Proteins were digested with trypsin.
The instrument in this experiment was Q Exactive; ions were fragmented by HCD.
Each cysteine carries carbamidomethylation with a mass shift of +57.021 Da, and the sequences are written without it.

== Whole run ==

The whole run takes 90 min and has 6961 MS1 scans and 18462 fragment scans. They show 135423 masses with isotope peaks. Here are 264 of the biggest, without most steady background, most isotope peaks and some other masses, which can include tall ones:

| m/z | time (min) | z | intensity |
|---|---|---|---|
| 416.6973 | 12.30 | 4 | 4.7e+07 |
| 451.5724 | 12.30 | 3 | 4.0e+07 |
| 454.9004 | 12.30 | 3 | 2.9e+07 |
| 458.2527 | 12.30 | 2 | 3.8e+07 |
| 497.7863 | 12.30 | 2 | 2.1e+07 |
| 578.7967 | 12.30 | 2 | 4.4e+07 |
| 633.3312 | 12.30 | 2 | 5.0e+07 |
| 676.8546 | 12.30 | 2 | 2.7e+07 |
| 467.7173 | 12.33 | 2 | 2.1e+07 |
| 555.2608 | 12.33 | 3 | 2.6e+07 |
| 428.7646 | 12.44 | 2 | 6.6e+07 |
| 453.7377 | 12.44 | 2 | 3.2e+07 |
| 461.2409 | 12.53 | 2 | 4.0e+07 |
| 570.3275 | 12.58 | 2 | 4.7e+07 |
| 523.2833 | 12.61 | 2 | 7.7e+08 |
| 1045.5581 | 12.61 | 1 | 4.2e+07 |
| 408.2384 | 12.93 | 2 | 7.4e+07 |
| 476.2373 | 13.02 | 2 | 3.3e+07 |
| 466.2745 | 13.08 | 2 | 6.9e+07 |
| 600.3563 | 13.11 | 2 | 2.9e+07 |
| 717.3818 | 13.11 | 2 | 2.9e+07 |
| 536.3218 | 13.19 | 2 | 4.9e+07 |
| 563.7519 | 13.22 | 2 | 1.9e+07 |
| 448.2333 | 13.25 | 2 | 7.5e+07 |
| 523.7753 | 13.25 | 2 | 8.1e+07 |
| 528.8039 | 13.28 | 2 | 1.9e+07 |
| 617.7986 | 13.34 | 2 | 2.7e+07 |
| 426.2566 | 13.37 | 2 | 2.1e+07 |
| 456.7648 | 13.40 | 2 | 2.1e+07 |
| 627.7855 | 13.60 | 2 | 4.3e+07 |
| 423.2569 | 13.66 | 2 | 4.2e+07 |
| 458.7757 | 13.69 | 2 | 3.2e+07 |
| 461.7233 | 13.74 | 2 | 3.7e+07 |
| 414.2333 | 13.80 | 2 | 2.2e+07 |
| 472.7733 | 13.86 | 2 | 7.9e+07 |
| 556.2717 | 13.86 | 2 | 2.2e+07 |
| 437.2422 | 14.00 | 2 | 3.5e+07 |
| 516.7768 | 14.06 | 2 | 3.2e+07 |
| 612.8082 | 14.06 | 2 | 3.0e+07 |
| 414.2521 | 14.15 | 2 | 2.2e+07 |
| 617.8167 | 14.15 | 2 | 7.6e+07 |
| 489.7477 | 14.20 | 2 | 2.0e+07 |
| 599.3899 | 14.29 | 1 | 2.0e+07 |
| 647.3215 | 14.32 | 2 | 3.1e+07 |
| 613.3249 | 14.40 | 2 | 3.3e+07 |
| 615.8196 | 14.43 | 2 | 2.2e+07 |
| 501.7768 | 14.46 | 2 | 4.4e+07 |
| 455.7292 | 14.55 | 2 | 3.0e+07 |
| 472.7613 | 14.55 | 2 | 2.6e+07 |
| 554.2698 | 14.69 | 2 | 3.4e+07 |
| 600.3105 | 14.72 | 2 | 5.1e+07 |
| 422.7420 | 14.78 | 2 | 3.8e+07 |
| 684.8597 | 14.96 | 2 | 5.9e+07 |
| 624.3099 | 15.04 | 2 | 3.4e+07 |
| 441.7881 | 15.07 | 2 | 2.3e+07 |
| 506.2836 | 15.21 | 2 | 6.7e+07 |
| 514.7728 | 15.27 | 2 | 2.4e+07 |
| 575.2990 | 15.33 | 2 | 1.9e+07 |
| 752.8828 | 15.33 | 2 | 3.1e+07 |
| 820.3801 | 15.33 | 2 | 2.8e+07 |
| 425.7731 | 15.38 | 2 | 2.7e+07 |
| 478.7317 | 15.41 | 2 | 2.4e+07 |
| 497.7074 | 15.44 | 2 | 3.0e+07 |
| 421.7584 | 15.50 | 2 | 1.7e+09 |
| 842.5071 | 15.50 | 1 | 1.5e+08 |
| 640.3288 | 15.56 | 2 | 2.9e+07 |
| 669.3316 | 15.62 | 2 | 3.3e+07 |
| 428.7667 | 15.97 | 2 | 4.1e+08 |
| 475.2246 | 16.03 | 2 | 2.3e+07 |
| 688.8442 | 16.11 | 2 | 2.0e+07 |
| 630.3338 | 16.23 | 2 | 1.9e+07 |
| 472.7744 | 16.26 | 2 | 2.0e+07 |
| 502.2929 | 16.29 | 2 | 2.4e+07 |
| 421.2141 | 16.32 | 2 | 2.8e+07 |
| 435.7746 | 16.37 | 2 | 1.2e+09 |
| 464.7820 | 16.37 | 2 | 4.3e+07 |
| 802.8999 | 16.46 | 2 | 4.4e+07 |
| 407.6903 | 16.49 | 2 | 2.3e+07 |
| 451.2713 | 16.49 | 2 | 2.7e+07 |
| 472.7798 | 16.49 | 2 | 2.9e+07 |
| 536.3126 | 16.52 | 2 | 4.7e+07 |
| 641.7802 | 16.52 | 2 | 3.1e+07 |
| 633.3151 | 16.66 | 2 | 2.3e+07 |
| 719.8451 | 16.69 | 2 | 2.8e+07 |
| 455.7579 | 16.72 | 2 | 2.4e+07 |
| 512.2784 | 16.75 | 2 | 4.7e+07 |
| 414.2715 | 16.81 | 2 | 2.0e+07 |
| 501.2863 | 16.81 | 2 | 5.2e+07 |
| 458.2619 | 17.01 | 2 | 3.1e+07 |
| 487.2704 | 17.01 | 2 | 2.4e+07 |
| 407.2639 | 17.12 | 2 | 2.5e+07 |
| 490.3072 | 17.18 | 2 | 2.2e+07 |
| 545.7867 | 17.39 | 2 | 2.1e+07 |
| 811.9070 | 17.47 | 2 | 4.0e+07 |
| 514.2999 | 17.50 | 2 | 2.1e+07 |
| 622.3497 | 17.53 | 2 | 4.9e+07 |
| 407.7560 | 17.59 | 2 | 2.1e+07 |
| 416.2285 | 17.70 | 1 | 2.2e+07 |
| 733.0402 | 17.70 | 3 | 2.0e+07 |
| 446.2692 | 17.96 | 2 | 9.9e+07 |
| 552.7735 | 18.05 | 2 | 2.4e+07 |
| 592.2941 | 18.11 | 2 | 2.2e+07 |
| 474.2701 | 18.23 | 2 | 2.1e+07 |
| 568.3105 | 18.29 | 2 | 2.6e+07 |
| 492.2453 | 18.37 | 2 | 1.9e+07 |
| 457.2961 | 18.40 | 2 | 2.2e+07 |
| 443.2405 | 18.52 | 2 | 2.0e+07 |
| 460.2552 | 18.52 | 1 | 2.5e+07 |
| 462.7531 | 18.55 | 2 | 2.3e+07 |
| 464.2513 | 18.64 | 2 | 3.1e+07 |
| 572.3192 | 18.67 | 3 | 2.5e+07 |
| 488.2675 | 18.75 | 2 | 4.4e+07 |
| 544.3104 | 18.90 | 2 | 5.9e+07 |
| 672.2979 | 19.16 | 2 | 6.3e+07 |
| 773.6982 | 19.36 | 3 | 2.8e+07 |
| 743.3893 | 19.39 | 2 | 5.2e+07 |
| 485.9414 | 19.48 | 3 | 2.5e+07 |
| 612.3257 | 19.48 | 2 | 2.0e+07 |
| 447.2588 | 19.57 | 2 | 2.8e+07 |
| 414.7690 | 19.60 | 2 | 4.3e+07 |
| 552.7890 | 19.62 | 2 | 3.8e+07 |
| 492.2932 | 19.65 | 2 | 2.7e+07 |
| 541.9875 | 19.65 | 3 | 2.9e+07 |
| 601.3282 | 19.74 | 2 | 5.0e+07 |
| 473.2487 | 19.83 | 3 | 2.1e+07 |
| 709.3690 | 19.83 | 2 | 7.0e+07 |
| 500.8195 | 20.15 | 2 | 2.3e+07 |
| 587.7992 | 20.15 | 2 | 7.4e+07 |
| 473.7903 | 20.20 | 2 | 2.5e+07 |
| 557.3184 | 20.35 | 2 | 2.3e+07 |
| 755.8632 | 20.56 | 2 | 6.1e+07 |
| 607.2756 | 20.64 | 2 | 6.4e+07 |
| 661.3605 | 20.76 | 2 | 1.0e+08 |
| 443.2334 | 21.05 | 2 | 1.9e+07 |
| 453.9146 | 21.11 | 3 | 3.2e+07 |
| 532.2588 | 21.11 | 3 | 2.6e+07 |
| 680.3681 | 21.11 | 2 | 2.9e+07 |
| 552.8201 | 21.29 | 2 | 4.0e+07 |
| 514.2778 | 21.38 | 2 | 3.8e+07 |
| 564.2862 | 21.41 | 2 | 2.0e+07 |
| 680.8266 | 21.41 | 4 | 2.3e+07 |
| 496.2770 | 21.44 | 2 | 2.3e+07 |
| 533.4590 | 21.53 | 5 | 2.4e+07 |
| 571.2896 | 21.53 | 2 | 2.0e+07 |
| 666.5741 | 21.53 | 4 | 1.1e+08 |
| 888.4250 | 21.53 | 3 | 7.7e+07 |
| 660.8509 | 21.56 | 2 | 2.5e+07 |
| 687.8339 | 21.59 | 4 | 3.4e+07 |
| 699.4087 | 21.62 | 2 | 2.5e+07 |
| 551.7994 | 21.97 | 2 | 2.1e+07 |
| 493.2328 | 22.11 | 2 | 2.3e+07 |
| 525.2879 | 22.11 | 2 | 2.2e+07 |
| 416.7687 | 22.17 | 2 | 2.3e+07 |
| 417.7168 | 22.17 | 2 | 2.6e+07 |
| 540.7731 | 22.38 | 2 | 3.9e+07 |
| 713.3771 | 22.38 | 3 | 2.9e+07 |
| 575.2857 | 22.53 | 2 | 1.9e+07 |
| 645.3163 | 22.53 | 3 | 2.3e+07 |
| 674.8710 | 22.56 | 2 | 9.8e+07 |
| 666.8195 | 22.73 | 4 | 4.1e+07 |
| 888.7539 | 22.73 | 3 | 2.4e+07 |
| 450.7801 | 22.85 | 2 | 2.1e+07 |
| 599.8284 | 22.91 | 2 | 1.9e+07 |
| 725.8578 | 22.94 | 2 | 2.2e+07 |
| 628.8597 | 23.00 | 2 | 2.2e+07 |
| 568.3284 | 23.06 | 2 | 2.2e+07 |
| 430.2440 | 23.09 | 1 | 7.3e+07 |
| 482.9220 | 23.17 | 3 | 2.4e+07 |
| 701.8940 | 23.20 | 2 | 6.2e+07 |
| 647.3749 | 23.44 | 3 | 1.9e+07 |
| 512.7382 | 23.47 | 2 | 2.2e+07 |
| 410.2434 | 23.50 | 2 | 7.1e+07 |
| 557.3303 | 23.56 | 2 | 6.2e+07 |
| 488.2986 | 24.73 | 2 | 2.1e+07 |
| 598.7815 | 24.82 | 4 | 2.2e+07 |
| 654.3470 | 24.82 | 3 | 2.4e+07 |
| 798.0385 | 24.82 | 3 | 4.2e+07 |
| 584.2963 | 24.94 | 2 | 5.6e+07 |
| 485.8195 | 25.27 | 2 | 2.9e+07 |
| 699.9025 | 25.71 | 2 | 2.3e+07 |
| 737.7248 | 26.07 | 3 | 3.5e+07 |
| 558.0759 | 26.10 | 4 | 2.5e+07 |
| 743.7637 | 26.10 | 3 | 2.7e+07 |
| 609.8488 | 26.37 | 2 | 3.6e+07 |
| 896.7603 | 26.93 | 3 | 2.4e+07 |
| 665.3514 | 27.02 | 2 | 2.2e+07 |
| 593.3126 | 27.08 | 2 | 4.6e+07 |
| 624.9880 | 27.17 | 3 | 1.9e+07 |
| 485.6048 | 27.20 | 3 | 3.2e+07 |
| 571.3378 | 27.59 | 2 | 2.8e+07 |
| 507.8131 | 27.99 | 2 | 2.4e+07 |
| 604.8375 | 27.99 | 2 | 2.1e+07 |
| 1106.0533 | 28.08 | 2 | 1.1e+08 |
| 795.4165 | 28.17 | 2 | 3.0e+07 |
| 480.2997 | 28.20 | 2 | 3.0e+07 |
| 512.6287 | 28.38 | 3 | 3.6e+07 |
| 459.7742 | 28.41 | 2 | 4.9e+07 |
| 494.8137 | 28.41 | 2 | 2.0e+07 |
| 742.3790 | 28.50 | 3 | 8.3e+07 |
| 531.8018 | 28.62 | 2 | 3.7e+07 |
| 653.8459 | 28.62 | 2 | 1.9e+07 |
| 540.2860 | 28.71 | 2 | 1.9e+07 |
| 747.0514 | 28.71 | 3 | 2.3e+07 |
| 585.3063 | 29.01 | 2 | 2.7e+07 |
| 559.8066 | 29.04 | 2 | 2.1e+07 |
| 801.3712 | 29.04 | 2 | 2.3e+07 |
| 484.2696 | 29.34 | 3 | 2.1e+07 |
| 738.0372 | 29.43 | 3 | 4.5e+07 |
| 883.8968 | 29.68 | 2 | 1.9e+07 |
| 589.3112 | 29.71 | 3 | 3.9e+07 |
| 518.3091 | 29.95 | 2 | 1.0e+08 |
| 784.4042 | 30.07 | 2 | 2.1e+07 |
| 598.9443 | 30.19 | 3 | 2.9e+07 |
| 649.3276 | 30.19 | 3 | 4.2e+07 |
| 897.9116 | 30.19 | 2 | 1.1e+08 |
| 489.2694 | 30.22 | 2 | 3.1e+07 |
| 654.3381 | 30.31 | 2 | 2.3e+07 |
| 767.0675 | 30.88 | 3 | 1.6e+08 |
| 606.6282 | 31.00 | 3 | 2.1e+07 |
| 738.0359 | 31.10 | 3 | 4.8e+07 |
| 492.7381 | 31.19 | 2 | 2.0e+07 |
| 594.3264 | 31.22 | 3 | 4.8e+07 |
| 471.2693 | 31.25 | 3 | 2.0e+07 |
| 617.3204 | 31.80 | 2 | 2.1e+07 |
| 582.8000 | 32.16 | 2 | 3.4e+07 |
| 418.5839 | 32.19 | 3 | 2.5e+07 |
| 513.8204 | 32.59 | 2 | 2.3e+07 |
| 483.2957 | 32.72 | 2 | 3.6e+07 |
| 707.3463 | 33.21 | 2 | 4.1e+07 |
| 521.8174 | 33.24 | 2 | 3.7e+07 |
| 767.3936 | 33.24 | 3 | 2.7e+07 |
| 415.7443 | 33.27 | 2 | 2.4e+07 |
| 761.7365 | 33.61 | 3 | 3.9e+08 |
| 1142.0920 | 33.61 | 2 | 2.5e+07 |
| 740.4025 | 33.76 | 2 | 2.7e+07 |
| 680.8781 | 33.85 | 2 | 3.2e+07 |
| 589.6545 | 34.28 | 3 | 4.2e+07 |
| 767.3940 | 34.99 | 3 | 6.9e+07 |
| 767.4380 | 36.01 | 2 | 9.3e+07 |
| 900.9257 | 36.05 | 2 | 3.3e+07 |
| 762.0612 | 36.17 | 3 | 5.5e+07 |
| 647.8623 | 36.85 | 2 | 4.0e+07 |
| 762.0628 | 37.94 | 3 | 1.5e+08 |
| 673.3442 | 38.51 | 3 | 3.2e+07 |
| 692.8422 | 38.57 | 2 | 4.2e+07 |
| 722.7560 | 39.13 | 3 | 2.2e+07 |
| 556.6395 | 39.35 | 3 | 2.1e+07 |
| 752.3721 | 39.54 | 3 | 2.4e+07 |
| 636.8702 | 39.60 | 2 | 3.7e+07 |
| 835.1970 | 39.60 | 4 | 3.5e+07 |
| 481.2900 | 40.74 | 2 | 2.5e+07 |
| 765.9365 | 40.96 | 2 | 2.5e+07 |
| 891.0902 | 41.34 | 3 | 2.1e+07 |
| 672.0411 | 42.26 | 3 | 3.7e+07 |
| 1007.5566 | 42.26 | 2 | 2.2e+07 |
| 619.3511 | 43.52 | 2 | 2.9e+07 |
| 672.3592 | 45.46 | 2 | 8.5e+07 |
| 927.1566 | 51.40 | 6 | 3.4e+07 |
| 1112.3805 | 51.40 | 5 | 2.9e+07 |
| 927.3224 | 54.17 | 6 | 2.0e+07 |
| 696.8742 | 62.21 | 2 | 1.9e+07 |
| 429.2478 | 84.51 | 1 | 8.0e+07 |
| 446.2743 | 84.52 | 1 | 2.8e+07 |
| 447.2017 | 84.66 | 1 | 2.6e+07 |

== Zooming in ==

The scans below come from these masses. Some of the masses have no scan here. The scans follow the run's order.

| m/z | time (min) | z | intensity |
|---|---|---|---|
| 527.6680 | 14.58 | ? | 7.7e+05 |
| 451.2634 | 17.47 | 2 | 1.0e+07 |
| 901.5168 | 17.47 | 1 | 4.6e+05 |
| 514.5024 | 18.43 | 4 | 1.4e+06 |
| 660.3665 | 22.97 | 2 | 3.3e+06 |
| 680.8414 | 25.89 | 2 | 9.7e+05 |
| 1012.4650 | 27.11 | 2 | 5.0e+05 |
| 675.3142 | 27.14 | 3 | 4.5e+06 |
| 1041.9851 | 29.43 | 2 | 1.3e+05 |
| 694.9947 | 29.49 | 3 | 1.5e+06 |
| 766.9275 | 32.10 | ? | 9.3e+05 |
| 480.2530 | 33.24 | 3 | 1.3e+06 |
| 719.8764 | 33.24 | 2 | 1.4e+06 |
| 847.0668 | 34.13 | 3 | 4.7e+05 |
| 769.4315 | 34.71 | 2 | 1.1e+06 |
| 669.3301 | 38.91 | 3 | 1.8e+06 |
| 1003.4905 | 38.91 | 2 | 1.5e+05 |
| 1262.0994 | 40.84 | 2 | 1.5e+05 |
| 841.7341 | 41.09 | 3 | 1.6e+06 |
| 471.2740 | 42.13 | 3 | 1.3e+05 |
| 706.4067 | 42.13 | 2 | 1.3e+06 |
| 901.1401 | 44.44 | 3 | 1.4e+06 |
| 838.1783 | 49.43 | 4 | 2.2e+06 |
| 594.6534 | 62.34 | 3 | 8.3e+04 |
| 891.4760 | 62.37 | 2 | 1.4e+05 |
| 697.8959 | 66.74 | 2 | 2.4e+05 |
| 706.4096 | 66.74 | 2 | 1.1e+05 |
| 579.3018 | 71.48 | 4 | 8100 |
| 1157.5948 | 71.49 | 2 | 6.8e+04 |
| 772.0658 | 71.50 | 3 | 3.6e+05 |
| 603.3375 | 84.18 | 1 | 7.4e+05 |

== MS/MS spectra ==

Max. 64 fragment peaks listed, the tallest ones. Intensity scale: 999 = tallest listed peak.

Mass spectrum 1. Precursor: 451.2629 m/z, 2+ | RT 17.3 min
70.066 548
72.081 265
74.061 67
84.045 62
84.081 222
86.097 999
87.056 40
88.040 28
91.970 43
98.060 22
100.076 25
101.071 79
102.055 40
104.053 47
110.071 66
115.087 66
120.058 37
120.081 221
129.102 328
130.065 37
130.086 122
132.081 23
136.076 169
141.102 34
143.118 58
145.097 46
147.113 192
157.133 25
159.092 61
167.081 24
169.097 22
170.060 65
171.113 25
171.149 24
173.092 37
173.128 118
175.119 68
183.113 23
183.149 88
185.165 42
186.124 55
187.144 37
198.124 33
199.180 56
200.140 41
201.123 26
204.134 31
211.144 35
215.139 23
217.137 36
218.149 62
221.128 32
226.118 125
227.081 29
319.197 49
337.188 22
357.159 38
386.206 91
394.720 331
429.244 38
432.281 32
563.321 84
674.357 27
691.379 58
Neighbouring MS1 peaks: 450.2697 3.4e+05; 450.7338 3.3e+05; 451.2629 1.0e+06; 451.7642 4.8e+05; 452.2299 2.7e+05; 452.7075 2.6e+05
Shortlist:
1. LPQMLTAK - 99%
Assigned peaks:
  70.066 P immonium
  74.061 T immonium
  84.045 Q-NH3 immonium
  84.081 K-NH3 immonium
  86.097 L/I immonium
  101.071 Q immonium
  104.053 M immonium
  129.102 y1-H2O
  130.086 y1-NH3
  145.097 internal TA-CO
  147.113 y1
  173.092 internal TA
  183.149 a2
  187.144 internal LT-CO
  198.124 internal PQ-CO
  200.140 y2-H2O
  201.123 y2-NH3
  211.144 b2
  215.139 internal LT
  218.149 y2
  226.118 internal PQ
  319.197 y3
  337.188 y6-H2O++
  357.159 internal PQM
  386.206 y7-NH3++
  394.720 y7++
  432.281 y4
  563.321 y5
  674.357 y6-NH3
  691.379 y6

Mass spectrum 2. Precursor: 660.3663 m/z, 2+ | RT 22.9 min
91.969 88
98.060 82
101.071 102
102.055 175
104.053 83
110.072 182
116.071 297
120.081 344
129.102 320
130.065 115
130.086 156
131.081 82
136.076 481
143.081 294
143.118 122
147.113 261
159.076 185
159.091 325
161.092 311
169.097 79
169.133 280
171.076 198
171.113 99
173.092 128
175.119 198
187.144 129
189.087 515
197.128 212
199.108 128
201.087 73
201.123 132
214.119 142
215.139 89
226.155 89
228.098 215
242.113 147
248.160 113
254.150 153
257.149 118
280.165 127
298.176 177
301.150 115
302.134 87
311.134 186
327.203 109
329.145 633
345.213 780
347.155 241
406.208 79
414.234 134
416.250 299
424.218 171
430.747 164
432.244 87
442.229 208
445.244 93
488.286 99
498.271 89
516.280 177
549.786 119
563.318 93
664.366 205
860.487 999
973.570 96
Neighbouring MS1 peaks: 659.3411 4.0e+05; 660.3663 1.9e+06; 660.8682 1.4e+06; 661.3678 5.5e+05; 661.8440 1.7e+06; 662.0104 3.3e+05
Shortlist:
1. STGTLPVTFAPTK - 99%
Assigned peaks:
  120.081 F immonium
  129.102 y1-H2O
  130.086 y1-NH3
  131.081 internal TG-CO
  147.113 y1
  159.076 internal TG
  161.092 a2
  169.097 internal AP
  169.133 internal PV-CO
  171.076 b2-H2O
  171.113 internal PT-CO
  187.144 internal TL-CO
  189.087 b2
  197.128 internal PV
  199.108 internal PT
  201.123 internal VT
  215.139 internal TL
  228.098 b3-H2O
  248.160 y2
  280.165 internal PVT-H2O
  298.176 internal PVT
  327.203 y3-H2O
  329.145 b4-H2O
  345.213 y3
  347.155 b4
  416.250 y4
  430.747 y8++
  442.229 b5-H2O
  445.244 internal PVTF
  516.280 internal PVTFA
  563.318 y5
  664.366 y6
  860.487 y8
  973.570 y9

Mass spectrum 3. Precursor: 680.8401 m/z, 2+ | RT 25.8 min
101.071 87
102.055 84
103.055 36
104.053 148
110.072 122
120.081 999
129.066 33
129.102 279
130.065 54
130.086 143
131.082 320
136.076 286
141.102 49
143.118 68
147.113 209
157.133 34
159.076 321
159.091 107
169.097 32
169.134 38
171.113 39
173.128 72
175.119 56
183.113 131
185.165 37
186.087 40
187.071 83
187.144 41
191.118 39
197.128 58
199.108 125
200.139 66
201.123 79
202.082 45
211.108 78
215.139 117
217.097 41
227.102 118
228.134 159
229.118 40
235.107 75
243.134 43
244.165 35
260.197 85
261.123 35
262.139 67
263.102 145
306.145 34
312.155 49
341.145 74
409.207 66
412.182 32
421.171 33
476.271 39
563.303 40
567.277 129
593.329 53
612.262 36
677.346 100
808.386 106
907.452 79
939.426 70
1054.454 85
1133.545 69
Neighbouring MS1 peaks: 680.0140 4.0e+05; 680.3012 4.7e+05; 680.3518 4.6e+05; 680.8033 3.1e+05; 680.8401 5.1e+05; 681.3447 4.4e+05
Shortlist:
1. INPENAEALFDK - 99%
Assigned peaks:
  102.055 E immonium
  120.081 F immonium
  129.102 y1-H2O
  130.086 y1-NH3
  147.113 y1
  200.139 a2
  211.108 b2-NH3
  228.134 b2
  262.139 y2
  341.145 internal NPE
  409.207 y3
  412.182 internal PENA
  567.277 y10++
  593.329 y5
  612.262 internal PENAEA
  907.452 y8
  1133.545 y10

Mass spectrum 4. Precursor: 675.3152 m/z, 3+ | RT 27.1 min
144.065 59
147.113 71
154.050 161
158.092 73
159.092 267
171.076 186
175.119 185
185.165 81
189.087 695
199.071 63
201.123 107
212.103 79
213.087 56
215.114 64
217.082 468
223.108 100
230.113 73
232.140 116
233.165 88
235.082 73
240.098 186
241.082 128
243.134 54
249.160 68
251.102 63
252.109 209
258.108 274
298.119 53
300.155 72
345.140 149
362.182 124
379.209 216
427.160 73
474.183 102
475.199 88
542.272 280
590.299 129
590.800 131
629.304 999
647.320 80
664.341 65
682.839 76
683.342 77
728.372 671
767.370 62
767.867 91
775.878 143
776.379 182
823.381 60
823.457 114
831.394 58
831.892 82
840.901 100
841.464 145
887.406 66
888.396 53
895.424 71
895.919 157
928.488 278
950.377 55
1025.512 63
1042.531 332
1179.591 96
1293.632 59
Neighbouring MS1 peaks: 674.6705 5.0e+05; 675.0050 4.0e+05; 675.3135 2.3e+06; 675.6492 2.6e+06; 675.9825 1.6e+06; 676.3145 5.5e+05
Shortlist:
1. SEQEWANHNSLVSYFGR - 99%
Assigned peaks:
  158.092 y1-NH3
  159.092 W immonium
  175.119 y1
  189.087 a2
  199.071 b2-H2O
  201.123 internal SL
  215.114 y2-NH3
  217.082 b2
  223.108 internal SY-CO
  230.113 internal EQ-CO
  232.140 y2
  240.098 internal EQ-H2O
  251.102 internal SY
  252.109 internal NH
  258.108 internal EQ
  345.140 b3
  362.182 y3-NH3
  379.209 y3
  474.183 b4
  542.272 y4
  590.299 y10++
  590.800 y10++ isotope
  629.304 y5
  647.320 y11++
  682.839 y12++
  683.342 y12++ isotope
  728.372 y6
  767.370 y13-NH3++
  767.867 y13-NH3++ isotope
  775.878 y13++
  776.379 y13++ isotope
  831.394 y14-H2O++
  831.892 y14-NH3++
  841.464 y7
  895.424 y15-H2O++
  895.919 y15-NH3++
  928.488 y8
  1025.512 y9-NH3
  1042.531 y9
  1179.591 y10
  1293.632 y11

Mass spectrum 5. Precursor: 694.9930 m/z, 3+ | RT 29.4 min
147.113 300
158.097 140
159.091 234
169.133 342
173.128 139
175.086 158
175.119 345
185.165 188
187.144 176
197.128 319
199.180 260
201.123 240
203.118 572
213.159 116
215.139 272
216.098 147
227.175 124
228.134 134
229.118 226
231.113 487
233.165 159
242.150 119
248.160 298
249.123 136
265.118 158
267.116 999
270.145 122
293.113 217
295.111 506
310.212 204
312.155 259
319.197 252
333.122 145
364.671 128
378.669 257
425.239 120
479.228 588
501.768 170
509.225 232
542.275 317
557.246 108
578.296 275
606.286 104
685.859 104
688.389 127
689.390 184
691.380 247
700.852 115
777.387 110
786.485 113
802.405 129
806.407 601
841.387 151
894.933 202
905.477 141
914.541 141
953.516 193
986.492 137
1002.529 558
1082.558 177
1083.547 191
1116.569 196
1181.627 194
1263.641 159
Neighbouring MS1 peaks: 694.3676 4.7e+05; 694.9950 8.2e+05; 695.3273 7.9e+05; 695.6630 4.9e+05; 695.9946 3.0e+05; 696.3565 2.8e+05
Shortlist:
1. M[Oxidation]FTEGTHFNPVDLVCATK - 99%
Assigned peaks:
  147.113 y1
  169.133 internal PV-CO
  185.165 internal LV-CO
  197.128 internal PV
  201.123 internal DL-CO
  213.159 internal LV
  229.118 internal DL
  231.113 y4-H2O++
  248.160 y2
  249.123 internal FT
  267.116 a2
  295.111 b2
  312.155 internal PVD
  319.197 y3
  333.122 internal CAT
  425.239 internal PVDL
  479.228 y4
  501.768 y9++
  578.296 y5
  691.380 y6
  700.852 y12++
  806.407 y7
  894.933 y16++
  905.477 y8
  1002.529 y9
  1116.569 y10
  1263.641 y11

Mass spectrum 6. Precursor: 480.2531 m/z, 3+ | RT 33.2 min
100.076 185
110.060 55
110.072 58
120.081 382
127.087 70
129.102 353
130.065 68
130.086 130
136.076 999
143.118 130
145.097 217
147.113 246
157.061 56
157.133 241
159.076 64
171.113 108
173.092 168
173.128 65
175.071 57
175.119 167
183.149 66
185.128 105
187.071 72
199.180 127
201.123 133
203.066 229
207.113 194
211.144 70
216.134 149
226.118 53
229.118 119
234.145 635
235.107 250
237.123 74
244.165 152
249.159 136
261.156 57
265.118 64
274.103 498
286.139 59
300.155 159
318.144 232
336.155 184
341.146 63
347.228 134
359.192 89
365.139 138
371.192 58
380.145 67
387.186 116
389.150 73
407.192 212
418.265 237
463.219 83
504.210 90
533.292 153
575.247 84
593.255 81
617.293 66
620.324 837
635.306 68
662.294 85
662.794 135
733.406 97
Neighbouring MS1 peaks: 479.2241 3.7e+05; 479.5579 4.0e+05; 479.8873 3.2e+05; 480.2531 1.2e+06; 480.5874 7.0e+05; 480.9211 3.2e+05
Shortlist:
1. ATYAIDAISDAISK - 99%
Assigned peaks:
  129.102 y1-H2O
  130.086 y1-NH3
  136.076 Y immonium
  145.097 a2
  147.113 y1
  157.133 internal AI-CO
  159.076 internal DA-CO
  173.092 b2
  175.071 internal SD-CO
  185.128 internal AI
  187.071 internal DA
  201.123 y4-NH3++
  203.066 internal SD
  207.113 internal YA-CO
  216.134 y2-H2O
  229.118 internal ID
  234.145 y2
  235.107 internal YA
  237.123 internal TY-CO
  265.118 internal TY
  274.103 internal SDA
  300.155 internal AID
  318.144 b3-H2O
  336.155 b3
  347.228 y3
  371.192 internal AIDA
  387.186 internal DAIS
  407.192 b4
  418.265 y4
  463.219 internal YAID
  533.292 y5
  617.293 b6-H2O
  620.324 y6
  635.306 b6
  733.406 y7

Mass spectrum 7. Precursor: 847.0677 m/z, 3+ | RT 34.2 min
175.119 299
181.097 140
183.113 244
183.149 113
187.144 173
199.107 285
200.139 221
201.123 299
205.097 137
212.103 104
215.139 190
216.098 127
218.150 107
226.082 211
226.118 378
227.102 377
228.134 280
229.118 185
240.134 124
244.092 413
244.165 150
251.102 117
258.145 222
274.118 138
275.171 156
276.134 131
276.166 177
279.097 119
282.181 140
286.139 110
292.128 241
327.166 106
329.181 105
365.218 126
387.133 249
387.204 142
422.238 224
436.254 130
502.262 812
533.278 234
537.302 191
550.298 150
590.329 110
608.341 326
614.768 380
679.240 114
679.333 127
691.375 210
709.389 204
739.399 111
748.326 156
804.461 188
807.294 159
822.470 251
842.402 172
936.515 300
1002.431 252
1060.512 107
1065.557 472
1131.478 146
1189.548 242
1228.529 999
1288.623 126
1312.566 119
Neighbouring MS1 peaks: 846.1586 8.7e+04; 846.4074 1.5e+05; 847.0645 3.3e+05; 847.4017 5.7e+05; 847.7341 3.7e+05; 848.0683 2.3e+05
Shortlist:
1. TPQPIATLNEVM[Oxidation]PECYEQFQK - 99%
Assigned peaks:
  181.097 b2-H2O
  187.144 internal TL-CO
  199.107 b2
  200.139 internal LN-CO
  201.123 internal EV-CO
  215.139 internal TL
  216.098 internal NE-CO
  226.082 internal NE-H2O
  226.118 internal PQ
  227.102 internal PE
  228.134 internal LN
  229.118 internal EV
  244.092 internal NE
  258.145 y2-NH3
  275.171 y2
  276.134 internal QF
  282.181 internal PIA
  327.166 b3
  329.181 internal TLN
  387.133 internal PEC
  422.238 y3
  436.254 internal PQPI
  537.302 b5
  550.298 y4
  590.329 b6-H2O
  608.341 b6
  614.768 y9++
  679.240 internal PECYE
  679.333 y5
  691.375 b7-H2O
  709.389 b7
  804.461 b8-H2O
  807.294 internal PECYEQ
  822.470 b8
  842.402 y6
  936.515 b9
  1002.431 y7
  1065.557 b10
  1131.478 y8
  1228.529 y9

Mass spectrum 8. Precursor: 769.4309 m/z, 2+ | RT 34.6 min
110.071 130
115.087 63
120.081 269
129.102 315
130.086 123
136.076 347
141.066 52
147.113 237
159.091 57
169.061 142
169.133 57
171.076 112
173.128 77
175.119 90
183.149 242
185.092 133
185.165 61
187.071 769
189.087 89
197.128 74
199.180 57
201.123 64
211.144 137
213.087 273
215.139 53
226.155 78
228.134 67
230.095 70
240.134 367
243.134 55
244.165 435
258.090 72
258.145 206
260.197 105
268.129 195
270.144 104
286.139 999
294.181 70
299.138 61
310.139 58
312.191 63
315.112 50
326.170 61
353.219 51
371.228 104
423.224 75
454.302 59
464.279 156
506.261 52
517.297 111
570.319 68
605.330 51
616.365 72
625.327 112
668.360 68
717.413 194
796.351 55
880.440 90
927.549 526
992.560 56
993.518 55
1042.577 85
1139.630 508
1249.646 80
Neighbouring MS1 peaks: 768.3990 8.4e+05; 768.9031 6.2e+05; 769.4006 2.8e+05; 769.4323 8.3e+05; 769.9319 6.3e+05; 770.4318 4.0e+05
Shortlist:
1. EGVLPDPITVQEIK - 99%
Assigned peaks:
  129.102 y1-H2O
  130.086 y1-NH3
  147.113 y1
  169.061 b2-H2O
  173.128 internal TV-CO
  183.149 internal LP-CO
  185.092 internal PD-CO
  187.071 b2
  197.128 internal IT-H2O
  201.123 internal TV
  211.144 internal LP
  213.087 internal PD
  215.139 internal IT
  228.134 internal VQ
  243.134 internal EI
  258.145 a3
  260.197 y2
  268.129 b3-H2O
  286.139 b3
  294.181 internal PIT-H2O
  310.139 internal PDP
  312.191 internal PIT
  326.170 internal LPD
  371.228 y3-H2O
  423.224 internal LPDP
  464.279 y8++
  517.297 y4
  570.319 y10++
  616.365 y5
  668.360 internal PITVQE
  717.413 y6
  927.549 y8
  1042.577 y9
  1139.630 y10

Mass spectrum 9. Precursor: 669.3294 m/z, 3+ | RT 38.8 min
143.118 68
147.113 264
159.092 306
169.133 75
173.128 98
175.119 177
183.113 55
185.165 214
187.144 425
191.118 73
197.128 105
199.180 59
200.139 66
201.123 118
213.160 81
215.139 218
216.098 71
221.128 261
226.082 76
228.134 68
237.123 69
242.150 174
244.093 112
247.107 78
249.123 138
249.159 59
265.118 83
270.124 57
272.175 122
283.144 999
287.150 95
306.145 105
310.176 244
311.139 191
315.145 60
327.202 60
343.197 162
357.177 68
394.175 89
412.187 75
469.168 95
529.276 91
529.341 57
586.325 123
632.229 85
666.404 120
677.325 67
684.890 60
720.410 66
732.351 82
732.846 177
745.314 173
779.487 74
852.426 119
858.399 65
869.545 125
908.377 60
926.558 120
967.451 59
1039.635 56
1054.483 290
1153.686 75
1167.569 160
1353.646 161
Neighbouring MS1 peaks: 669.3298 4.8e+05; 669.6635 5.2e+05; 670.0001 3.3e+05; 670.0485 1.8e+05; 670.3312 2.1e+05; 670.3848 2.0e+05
Shortlist:
1. FYTLQWISDHEYLYK - 99%
Assigned peaks:
  147.113 y1
  159.092 W immonium
  173.128 internal IS-CO
  183.113 internal IS-H2O
  187.144 internal TL-CO
  197.128 internal TL-H2O
  201.123 internal IS
  215.139 internal TL
  237.123 internal YT-CO
  242.150 internal LQ
  247.107 internal YT-H2O
  265.118 internal YT
  283.144 a2
  287.150 internal QW-CO
  310.176 y2
  311.139 b2
  315.145 internal QW
  343.197 internal TLQ
  394.175 b3-H2O
  412.187 b3
  469.168 internal SDHE
  529.276 internal TLQW
  586.325 y4
  677.325 y10++
  732.351 y11-H2O++
  732.846 y11-NH3++
  852.426 y6
  967.451 y7
  1054.483 y8
  1167.569 y9
  1353.646 y10

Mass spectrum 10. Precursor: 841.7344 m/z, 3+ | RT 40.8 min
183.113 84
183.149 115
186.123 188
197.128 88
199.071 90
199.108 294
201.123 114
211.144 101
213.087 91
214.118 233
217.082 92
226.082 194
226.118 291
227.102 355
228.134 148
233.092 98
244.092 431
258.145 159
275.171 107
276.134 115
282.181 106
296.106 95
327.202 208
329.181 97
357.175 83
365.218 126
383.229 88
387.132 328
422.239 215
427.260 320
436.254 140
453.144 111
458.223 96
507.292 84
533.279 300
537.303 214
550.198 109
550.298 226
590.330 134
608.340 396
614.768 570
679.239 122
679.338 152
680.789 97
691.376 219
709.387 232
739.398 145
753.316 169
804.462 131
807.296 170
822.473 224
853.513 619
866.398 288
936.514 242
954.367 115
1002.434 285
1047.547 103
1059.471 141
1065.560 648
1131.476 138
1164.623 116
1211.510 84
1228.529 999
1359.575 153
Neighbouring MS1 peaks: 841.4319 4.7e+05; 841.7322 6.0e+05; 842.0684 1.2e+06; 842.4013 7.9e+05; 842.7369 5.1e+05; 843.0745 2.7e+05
Against scan 7, this peptide measures about 16.00 Da lighter. Recurring here: that scan's y2, y3, y4, y5, y7, y8, y9 and y9++.
Shortlist:
1. TPQPIATLNEVMPECYEQFQK - 99%
Assigned peaks:
  183.149 internal PI-CO
  199.108 b2
  211.144 internal PI
  226.082 internal NE-H2O
  226.118 internal PQ
  227.102 internal PE
  228.134 internal LN
  244.092 internal NE
  258.145 y2-NH3
  275.171 y2
  276.134 internal QF
  282.181 internal PIA
  329.181 internal TLN
  357.175 internal LNE
  383.229 internal PIAT
  387.132 internal PEC
  422.239 y3
  436.254 internal PQPI
  453.144 internal ECY
  458.223 internal TLNE
  507.292 internal PQPIA
  537.303 b5
  550.198 internal PECY
  550.298 y4
  590.330 b6-H2O
  608.340 b6
  614.768 y9++
  679.239 internal PECYE
  679.338 y5
  691.376 b7-H2O
  709.387 b7
  804.462 b8-H2O
  807.296 internal PECYEQ
  822.473 b8
  936.514 b9
  1002.434 y7
  1047.547 b10-H2O
  1065.560 b10
  1131.476 y8
  1164.623 b11
  1211.510 y9-NH3
  1228.529 y9
  1359.575 y10

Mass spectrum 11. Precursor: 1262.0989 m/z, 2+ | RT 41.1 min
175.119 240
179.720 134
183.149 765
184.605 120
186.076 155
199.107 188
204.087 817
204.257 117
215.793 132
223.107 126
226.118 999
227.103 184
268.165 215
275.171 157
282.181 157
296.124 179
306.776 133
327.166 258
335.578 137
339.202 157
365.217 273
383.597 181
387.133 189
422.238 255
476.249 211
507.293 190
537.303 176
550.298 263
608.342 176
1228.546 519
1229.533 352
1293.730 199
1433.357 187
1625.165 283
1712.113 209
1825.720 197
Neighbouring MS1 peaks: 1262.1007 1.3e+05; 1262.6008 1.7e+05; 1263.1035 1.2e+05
Same neutral mass as scan 10, at another charge and at about the same time. Recurring here: that scan's b2, b5, b6, y2, y3 and y4.
Shortlist:
1. TPQPIATLNEVMPECYEQFQK - 90%
Assigned peaks:
  199.107 b2
  275.171 y2
  282.181 internal PIA
  327.166 b3
  339.202 internal QPI
  387.133 internal PEC
  422.238 y3
  507.293 internal PQPIA
  537.303 b5
  550.298 y4
  608.342 b6

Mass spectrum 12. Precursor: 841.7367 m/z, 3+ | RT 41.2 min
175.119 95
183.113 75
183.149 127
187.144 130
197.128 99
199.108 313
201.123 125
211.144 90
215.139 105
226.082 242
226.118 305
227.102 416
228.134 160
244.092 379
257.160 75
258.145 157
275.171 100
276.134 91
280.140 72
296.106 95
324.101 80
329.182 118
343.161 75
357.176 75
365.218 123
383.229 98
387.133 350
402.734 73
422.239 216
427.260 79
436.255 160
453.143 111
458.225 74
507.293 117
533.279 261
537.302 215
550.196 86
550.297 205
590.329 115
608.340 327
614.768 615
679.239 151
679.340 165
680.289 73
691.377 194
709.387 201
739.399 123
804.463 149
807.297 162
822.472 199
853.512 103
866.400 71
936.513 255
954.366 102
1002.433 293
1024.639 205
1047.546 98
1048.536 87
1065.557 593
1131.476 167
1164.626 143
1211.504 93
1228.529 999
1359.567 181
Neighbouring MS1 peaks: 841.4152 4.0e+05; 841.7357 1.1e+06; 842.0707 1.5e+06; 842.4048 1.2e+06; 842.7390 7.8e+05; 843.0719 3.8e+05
Same neutral mass as scan 11, at another charge and at about the same time. Shared peaks include scan 11's b2, b5, b6, y2, y3 and y4.
Shortlist:
1. TPQPIATLNEVMPECYEQFQK - 99%
Assigned peaks:
  183.149 internal PI-CO
  187.144 internal TL-CO
  197.128 internal TL-H2O
  199.108 b2
  211.144 internal PI
  215.139 internal TL
  226.082 internal NE-H2O
  226.118 internal PQ
  227.102 internal PE
  228.134 internal LN
  244.092 internal NE
  257.160 y2-H2O
  258.145 y2-NH3
  275.171 y2
  276.134 internal QF
  296.106 internal CY-CO
  324.101 internal CY
  329.182 internal TLN
  343.161 internal NEV
  357.176 internal LNE
  383.229 internal PIAT
  387.133 internal PEC
  422.239 y3
  436.255 internal PQPI
  453.143 internal ECY
  458.225 internal TLNE
  507.293 internal PQPIA
  537.302 b5
  550.196 internal PECY
  550.297 y4
  590.329 b6-H2O
  608.340 b6
  614.768 y9++
  679.239 internal PECYE
  679.340 y5
  680.289 y10++
  691.377 b7-H2O
  709.387 b7
  804.463 b8-H2O
  807.297 internal PECYEQ
  822.472 b8
  936.513 b9
  1002.433 y7
  1047.546 b10-H2O
  1048.536 b10-NH3
  1065.557 b10
  1131.476 y8
  1164.626 b11
  1211.504 y9-NH3
  1228.529 y9
  1359.567 y10

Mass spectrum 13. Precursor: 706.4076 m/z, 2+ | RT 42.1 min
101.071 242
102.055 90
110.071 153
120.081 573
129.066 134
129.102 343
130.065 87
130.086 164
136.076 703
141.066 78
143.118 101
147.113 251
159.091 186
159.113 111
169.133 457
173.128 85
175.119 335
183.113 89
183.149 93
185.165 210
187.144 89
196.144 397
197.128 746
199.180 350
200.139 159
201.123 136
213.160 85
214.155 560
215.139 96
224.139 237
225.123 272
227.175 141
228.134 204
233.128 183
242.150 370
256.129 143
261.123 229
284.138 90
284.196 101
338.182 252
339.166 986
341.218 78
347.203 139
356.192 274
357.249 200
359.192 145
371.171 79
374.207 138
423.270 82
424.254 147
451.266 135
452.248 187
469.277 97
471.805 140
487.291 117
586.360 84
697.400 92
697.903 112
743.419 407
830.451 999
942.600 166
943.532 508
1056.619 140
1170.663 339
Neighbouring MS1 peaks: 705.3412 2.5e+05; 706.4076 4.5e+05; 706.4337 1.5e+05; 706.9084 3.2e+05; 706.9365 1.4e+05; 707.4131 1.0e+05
Shortlist:
1. QLNLISPWITAR - 99%
Assigned peaks:
  101.071 a1
  159.091 W immonium
  173.128 internal IS-CO
  175.119 y1
  183.113 internal IS-H2O
  187.144 internal IT-CO
  197.128 internal IT-H2O
  199.180 internal LI-CO
  200.139 internal LN-CO
  201.123 internal IS
  214.155 a2
  215.139 internal IT
  224.139 b2-H2O
  225.123 b2-NH3
  227.175 internal LI
  228.134 internal LN
  242.150 b2
  284.138 internal PW
  338.182 b3-H2O
  339.166 b3-NH3
  341.218 internal LNL
  347.203 y3
  356.192 b3
  371.171 internal SPW
  451.266 b4-H2O
  452.248 b4-NH3
  469.277 b4
  697.400 prec-H2O++
  697.903 prec-H2O++ isotope
  743.419 y6
  830.451 y7
  943.532 y8
  1056.619 y9
  1170.663 y10

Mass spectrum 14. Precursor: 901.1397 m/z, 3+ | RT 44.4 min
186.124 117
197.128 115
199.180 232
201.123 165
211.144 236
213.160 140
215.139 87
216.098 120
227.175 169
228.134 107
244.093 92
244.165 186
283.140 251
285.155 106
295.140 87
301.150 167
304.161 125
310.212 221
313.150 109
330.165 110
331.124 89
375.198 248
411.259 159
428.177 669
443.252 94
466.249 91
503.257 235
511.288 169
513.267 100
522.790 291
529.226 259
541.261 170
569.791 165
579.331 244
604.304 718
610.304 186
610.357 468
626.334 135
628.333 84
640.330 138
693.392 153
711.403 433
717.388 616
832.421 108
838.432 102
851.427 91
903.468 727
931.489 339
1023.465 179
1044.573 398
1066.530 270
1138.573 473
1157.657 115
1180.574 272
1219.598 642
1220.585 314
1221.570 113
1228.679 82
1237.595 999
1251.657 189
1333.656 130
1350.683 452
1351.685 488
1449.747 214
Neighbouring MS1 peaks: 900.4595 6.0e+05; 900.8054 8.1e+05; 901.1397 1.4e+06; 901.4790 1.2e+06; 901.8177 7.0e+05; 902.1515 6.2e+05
Shortlist:
1. DGKPIVTPSQDIVLGNYWLTQAER selected as M+1 - 99%
Assigned peaks:
  186.124 internal GK
  197.128 internal LT-H2O
  201.123 internal VT
  211.144 internal PI
  213.160 internal IV
  215.139 internal LT
  216.098 internal SQ
  244.093 internal QD
  283.140 b3-H2O
  285.155 internal LGN
  295.140 internal PSQ-H2O
  301.150 b3
  304.161 y2
  310.212 internal PIV
  313.150 internal PSQ
  331.124 internal SQD
  375.198 y3
  411.259 internal PIVT
  428.177 internal PSQD
  503.257 y4
  511.288 b5
  541.261 internal PSQDI
  569.791 b11++
  604.304 y5
  610.357 b6
  626.334 b12++
  640.330 internal PSQDIV
  693.392 b7-H2O
  711.403 b7
  717.388 y6
  903.468 y7
  1066.530 y8
  1138.573 b11
  1180.574 y9
  1237.595 y10
  1251.657 b12
  1333.656 y11-NH3
  1350.683 y11
  1351.685 y11 isotope
  1449.747 y12

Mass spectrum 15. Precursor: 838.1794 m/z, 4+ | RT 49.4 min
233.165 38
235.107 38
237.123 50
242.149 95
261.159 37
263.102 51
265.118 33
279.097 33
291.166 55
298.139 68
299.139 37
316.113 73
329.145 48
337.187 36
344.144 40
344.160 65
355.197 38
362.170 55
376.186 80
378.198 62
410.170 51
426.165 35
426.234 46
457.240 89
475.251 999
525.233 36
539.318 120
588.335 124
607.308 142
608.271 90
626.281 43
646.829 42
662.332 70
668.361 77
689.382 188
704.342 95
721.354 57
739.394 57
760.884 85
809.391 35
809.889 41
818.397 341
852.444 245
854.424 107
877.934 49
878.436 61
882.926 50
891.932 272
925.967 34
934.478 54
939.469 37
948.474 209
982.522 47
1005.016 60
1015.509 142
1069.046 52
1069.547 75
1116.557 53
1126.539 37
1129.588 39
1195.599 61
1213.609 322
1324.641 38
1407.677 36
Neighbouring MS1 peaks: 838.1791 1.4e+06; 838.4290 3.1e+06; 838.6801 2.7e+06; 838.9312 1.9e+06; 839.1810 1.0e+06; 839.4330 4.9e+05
Shortlist: no reliable match

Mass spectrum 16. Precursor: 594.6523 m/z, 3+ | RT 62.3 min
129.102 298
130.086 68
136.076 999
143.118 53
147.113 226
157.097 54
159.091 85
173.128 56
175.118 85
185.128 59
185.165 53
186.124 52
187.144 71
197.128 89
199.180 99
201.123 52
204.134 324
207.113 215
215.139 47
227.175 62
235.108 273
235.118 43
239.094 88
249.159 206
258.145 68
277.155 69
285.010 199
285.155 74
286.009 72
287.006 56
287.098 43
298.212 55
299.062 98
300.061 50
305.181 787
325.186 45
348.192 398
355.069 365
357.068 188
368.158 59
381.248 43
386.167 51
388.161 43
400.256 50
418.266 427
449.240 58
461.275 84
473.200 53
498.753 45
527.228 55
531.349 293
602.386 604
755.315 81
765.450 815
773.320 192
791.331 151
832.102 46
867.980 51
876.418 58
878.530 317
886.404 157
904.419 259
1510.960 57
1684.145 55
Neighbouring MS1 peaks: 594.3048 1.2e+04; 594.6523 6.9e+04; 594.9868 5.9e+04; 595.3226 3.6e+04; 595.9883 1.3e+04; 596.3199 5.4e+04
Shortlist:
1. VGGGDSFGGGLIYALLTGK - 99%
Assigned peaks:
  129.102 a2
  130.086 y1-NH3
  136.076 Y immonium
  147.113 y1
  157.097 b2
  185.128 internal AL
  186.124 a3
  187.144 internal LT-CO
  197.128 internal LT-H2O
  199.180 internal LI-CO
  201.123 y4-NH3++
  204.134 y2
  207.113 internal SF-CO
  215.139 internal LT
  227.175 internal LI
  235.108 internal SF
  249.159 internal IY-CO
  277.155 internal IY
  285.155 internal GGGL
  287.098 internal GGGD
  298.212 internal ALL
  305.181 y3
  348.192 internal IYA
  368.158 b5-H2O
  386.167 b5
  400.256 y4-H2O
  418.266 y4
  461.275 internal LIYA
  473.200 b6
  531.349 y5
  602.386 y6
  765.450 y7
  773.320 b10-H2O
  791.331 b10
  876.418 a11
  878.530 y8
  886.404 b11-H2O
  904.419 b11

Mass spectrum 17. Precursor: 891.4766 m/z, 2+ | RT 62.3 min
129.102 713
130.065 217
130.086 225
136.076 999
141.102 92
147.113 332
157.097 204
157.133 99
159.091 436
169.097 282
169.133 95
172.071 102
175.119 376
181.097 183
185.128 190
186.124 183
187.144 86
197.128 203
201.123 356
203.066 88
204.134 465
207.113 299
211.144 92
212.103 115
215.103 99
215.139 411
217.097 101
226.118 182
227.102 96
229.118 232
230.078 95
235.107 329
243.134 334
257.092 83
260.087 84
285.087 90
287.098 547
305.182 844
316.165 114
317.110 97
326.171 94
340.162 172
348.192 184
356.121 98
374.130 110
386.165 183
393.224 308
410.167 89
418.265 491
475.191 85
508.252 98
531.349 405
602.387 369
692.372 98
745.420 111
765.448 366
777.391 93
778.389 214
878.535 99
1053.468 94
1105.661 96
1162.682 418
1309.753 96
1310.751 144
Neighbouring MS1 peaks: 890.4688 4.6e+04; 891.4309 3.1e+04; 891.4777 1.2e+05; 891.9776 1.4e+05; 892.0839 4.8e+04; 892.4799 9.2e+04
Same neutral mass as scan 16, in a different charge state and at about the same time. Recurring here: scan 16's y1, y2, y3, y4, y5, y6, y7 and y8.
Shortlist:
1. VGGGDSFGGGLIYALLTGK - 99%
Assigned peaks:
  129.102 a2
  130.086 y1-NH3
  136.076 Y immonium
  147.113 y1
  157.097 b2
  157.133 internal AL-CO
  172.071 internal GGG
  185.128 internal AL
  186.124 a3
  187.144 internal LT-CO
  197.128 internal LT-H2O
  203.066 internal DS
  204.134 y2
  207.113 internal SF-CO
  215.139 internal LT
  217.097 internal SF-H2O
  230.078 internal GGD
  235.107 internal SF
  260.087 internal GDS
  287.098 internal GGGD
  305.182 y3
  317.110 internal GGDS
  348.192 internal IYA
  386.165 b5
  418.265 y4
  531.349 y5
  602.387 y6
  765.448 y7
  878.535 y8
  1105.661 y11
  1162.682 y12
  1309.753 y13
  1310.751 y13 isotope

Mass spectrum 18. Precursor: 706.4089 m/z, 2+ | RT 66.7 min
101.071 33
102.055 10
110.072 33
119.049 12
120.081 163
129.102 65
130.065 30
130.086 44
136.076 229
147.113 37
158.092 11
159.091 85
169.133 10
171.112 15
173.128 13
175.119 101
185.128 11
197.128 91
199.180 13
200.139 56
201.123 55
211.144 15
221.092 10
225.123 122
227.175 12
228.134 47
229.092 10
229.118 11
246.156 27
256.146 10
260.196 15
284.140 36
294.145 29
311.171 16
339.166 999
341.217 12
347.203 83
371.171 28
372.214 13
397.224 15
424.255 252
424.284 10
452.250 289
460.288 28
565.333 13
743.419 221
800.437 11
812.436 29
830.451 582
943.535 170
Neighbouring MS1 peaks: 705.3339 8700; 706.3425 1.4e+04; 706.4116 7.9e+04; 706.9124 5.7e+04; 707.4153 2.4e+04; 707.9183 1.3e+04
Same precursor as scan 13, but 25 min later. Recurring here: scan 13's y1, y3, y6, y7 and y8.
Shortlist:
1. QLNLISPWITAR - 99%
Assigned peaks:
  101.071 a1
  158.092 y1-NH3
  159.091 W immonium
  173.128 internal IS-CO
  175.119 y1
  199.180 internal LI-CO
  200.139 internal LN-CO
  201.123 internal IS
  225.123 b2-NH3
  227.175 internal LI
  228.134 internal LN
  246.156 y2
  256.146 internal PW-CO
  284.140 internal PW
  339.166 b3-NH3
  341.217 internal LNL
  347.203 y3
  371.171 internal SPW
  372.214 y6++
  397.224 internal PWI
  452.250 b4-NH3
  460.288 y4
  565.333 b5-NH3
  743.419 y6
  812.436 y7-H2O
  830.451 y7
  943.535 y8

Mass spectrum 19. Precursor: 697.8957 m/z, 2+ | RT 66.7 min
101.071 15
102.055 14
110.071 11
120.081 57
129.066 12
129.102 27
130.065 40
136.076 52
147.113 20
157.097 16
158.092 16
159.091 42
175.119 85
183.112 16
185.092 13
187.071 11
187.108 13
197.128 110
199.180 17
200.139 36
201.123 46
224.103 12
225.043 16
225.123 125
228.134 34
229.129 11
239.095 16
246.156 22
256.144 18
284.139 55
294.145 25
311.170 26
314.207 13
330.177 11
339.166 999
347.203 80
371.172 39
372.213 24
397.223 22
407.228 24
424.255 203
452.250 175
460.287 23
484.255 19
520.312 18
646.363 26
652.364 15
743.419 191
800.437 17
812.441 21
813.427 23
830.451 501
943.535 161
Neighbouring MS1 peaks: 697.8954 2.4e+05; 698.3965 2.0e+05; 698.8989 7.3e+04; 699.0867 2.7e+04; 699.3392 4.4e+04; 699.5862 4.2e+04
Against scan 13, the neutral mass is about 17.02 Da lighter. Recurring here: scan 13's y1, y3, y6, y7 and y8. Shifted by that mass: scan 13's b2 to 225.123, b3 to 339.166, b4 to 452.250.
Shortlist:
1. [Gln->pyro-Glu]-QLNLISPWITAR - 99%
Assigned peaks:
  101.071 Q immonium
  157.097 internal SP-CO
  158.092 y1-NH3
  159.091 W immonium
  175.119 y1
  183.112 internal IS-H2O
  185.092 internal SP
  197.128 a2
  200.139 internal LN-CO
  201.123 internal IS
  225.123 b2
  228.134 internal LN
  229.129 y2-NH3
  246.156 y2
  256.144 internal PW-CO
  284.139 internal PW
  311.170 a3
  314.207 internal LIS
  330.177 y3-NH3
  339.166 b3
  347.203 y3
  371.172 internal SPW
  372.213 y6++
  397.223 internal PWI
  424.255 a4
  452.250 b4
  460.287 y4
  484.255 internal ISPW
  646.363 y5
  652.364 b6
  743.419 y6
  812.441 y7-H2O
  813.427 y7-NH3
  830.451 y7
  943.535 y8

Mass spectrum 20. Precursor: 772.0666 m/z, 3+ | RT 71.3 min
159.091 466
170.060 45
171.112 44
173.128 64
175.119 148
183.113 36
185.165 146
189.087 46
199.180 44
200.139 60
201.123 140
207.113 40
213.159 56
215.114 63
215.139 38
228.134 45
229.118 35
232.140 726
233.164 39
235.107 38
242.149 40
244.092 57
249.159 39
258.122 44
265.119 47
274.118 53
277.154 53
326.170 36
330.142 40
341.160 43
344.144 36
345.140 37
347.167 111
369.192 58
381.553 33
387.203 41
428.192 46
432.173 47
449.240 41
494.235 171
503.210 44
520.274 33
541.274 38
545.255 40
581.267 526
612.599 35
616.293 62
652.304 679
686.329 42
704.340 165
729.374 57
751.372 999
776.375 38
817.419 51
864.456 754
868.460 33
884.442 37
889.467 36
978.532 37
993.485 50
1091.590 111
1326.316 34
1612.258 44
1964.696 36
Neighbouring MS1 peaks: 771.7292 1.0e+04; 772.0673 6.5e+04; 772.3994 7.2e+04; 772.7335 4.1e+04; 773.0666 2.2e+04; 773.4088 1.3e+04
Shortlist:
1. LSWATYLASTENIIVASFDGR - 99%
Assigned peaks:
  159.091 W immonium
  171.112 internal VA
  173.128 a2
  175.119 y1
  183.113 b2-H2O
  185.165 internal IV-CO
  189.087 internal ST
  200.139 internal NI-CO
  201.123 b2
  207.113 internal SF-CO
  213.159 internal IV
  215.114 y2-NH3
  228.134 internal NI
  232.140 y2
  235.107 internal SF
  244.092 internal EN
  249.159 internal YL-CO
  258.122 internal WA
  265.119 internal TY
  274.118 internal SW
  277.154 internal YL
  330.142 y3-NH3
  345.140 internal TEN
  347.167 y3
  369.192 b3-H2O
  387.203 b3
  432.173 internal STEN
  449.240 internal ATYL
  494.235 y4
  541.274 b5-H2O
  581.267 y5
  652.304 y6
  704.340 b6-H2O
  751.372 y7
  817.419 b7-H2O
  864.456 y8
  1091.590 y10

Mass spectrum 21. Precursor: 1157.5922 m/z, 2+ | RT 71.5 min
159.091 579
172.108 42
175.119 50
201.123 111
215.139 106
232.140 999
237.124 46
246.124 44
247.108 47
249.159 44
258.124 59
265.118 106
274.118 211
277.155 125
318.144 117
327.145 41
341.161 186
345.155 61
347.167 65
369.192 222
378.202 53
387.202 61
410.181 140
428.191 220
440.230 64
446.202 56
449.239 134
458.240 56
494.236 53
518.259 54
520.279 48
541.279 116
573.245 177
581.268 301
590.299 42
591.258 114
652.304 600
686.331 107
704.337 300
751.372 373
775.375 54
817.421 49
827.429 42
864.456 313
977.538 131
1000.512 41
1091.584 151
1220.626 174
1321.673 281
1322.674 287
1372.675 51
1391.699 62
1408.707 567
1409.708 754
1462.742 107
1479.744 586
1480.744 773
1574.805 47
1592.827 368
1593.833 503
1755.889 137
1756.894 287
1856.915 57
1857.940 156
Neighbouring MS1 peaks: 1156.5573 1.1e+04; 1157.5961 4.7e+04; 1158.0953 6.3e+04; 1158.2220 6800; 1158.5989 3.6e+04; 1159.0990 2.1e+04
The same neutral mass as scan 20, in a different charge state and at about the same time. Recurring here: that scan's y2, y3, y4, y5, y6, y7, y8 and y10.
Shortlist:
1. LSWATYLASTENIIVASFDGR - 99%
Assigned peaks:
  159.091 W immonium
  175.119 y1
  201.123 b2
  232.140 y2
  237.124 internal TY-CO
  246.124 internal SW-CO
  247.108 internal TY-H2O
  249.159 internal YL-CO
  258.124 internal WA
  265.118 internal TY
  274.118 internal SW
  277.155 internal YL
  327.145 internal SWA-H2O
  345.155 internal SWA
  347.167 y3
  369.192 b3-H2O
  378.202 internal TYL
  387.202 b3
  440.230 b4-H2O
  446.202 internal SWAT
  449.239 internal ATYL
  458.240 b4
  494.236 y4
  541.279 b5-H2O
  581.268 y5
  652.304 y6
  704.337 b6-H2O
  751.372 y7
  817.421 b7-H2O
  864.456 y8
  977.538 y9
  1091.584 y10
  1220.626 y11
  1321.673 y12
  1322.674 y12 isotope
  1408.707 y13
  1409.708 y13 isotope
  1479.744 y14
  1480.744 y14 isotope
  1574.805 y15-H2O
  1592.827 y15
  1593.833 y15 isotope
  1755.889 y16
  1756.894 y16 isotope

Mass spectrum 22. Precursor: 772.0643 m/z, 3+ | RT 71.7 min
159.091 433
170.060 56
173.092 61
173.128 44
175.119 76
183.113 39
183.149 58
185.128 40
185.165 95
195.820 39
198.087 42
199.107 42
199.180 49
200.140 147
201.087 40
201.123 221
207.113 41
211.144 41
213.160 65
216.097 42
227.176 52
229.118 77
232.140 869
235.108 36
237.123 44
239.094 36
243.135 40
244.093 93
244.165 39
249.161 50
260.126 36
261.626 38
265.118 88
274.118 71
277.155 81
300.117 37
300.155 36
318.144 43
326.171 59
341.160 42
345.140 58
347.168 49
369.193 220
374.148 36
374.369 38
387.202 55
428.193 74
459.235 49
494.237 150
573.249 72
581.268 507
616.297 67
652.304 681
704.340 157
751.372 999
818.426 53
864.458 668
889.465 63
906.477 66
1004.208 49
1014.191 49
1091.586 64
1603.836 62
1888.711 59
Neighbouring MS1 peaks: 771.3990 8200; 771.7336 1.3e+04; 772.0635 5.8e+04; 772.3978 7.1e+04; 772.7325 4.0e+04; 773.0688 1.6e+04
The same neutral mass as scan 21, in a different charge state and at about the same time. Recurring here: scan 21's y2, y3, y4, y5, y6, y7, y8 and y10.
Shortlist:
1. LSWATYLASTENIIVASFDGR - 99%
Assigned peaks:
  159.091 W immonium
  173.092 internal AT
  173.128 a2
  175.119 y1
  183.113 b2-H2O
  185.128 internal LA
  185.165 internal IV-CO
  199.180 internal II-CO
  201.123 b2
  207.113 internal SF-CO
  213.160 internal IV
  216.097 internal EN-CO
  227.176 internal II
  232.140 y2
  235.108 internal SF
  237.123 internal TY-CO
  244.093 internal EN
  249.161 internal YL-CO
  260.126 internal AST
  265.118 internal TY
  274.118 internal SW
  277.155 internal YL
  318.144 y6-NH3++
  345.140 internal TEN
  347.168 y3
  369.193 b3-H2O
  387.202 b3
  494.237 y4
  581.268 y5
  652.304 y6
  704.340 b6-H2O
  751.372 y7
  864.458 y8
  906.477 b8
  1091.586 y10

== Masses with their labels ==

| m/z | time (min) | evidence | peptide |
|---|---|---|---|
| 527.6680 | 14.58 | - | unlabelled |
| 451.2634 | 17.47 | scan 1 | LPQMLTAK |
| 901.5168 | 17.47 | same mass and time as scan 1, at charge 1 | LPQMLTAK |
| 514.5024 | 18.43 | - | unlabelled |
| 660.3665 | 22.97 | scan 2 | STGTLPVTFAPTK |
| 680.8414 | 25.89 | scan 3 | INPENAEALFDK |
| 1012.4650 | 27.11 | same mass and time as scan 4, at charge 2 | SEQEWANHNSLVSYFGR |
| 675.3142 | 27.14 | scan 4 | SEQEWANHNSLVSYFGR |
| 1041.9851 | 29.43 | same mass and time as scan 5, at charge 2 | M[Oxidation]FTEGTHFNPVDLVCATK |
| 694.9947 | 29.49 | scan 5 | M[Oxidation]FTEGTHFNPVDLVCATK |
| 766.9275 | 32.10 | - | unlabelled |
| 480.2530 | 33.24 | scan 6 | ATYAIDAISDAISK |
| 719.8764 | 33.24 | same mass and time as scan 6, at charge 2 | ATYAIDAISDAISK |
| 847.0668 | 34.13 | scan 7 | TPQPIATLNEVM[Oxidation]PECYEQFQK |
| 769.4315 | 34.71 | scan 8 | EGVLPDPITVQEIK |
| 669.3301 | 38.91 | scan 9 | FYTLQWISDHEYLYK |
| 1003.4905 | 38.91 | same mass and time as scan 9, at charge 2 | FYTLQWISDHEYLYK |
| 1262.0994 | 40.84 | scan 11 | TPQPIATLNEVMPECYEQFQK |
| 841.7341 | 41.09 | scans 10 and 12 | TPQPIATLNEVMPECYEQFQK |
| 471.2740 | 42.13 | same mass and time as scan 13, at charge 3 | QLNLISPWITAR |
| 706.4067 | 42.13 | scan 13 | QLNLISPWITAR |
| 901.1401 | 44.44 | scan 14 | DGKPIVTPSQDIVLGNYWLTQAER selected as M+1 |
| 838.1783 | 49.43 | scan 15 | unlabelled |
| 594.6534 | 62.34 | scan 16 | VGGGDSFGGGLIYALLTGK |
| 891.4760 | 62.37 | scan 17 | VGGGDSFGGGLIYALLTGK |
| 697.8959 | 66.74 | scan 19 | [Gln->pyro-Glu]-QLNLISPWITAR |
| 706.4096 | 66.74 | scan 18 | QLNLISPWITAR |
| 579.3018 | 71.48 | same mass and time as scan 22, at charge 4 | LSWATYLASTENIIVASFDGR |
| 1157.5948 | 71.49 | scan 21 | LSWATYLASTENIIVASFDGR |
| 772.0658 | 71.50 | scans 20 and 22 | LSWATYLASTENIIVASFDGR |
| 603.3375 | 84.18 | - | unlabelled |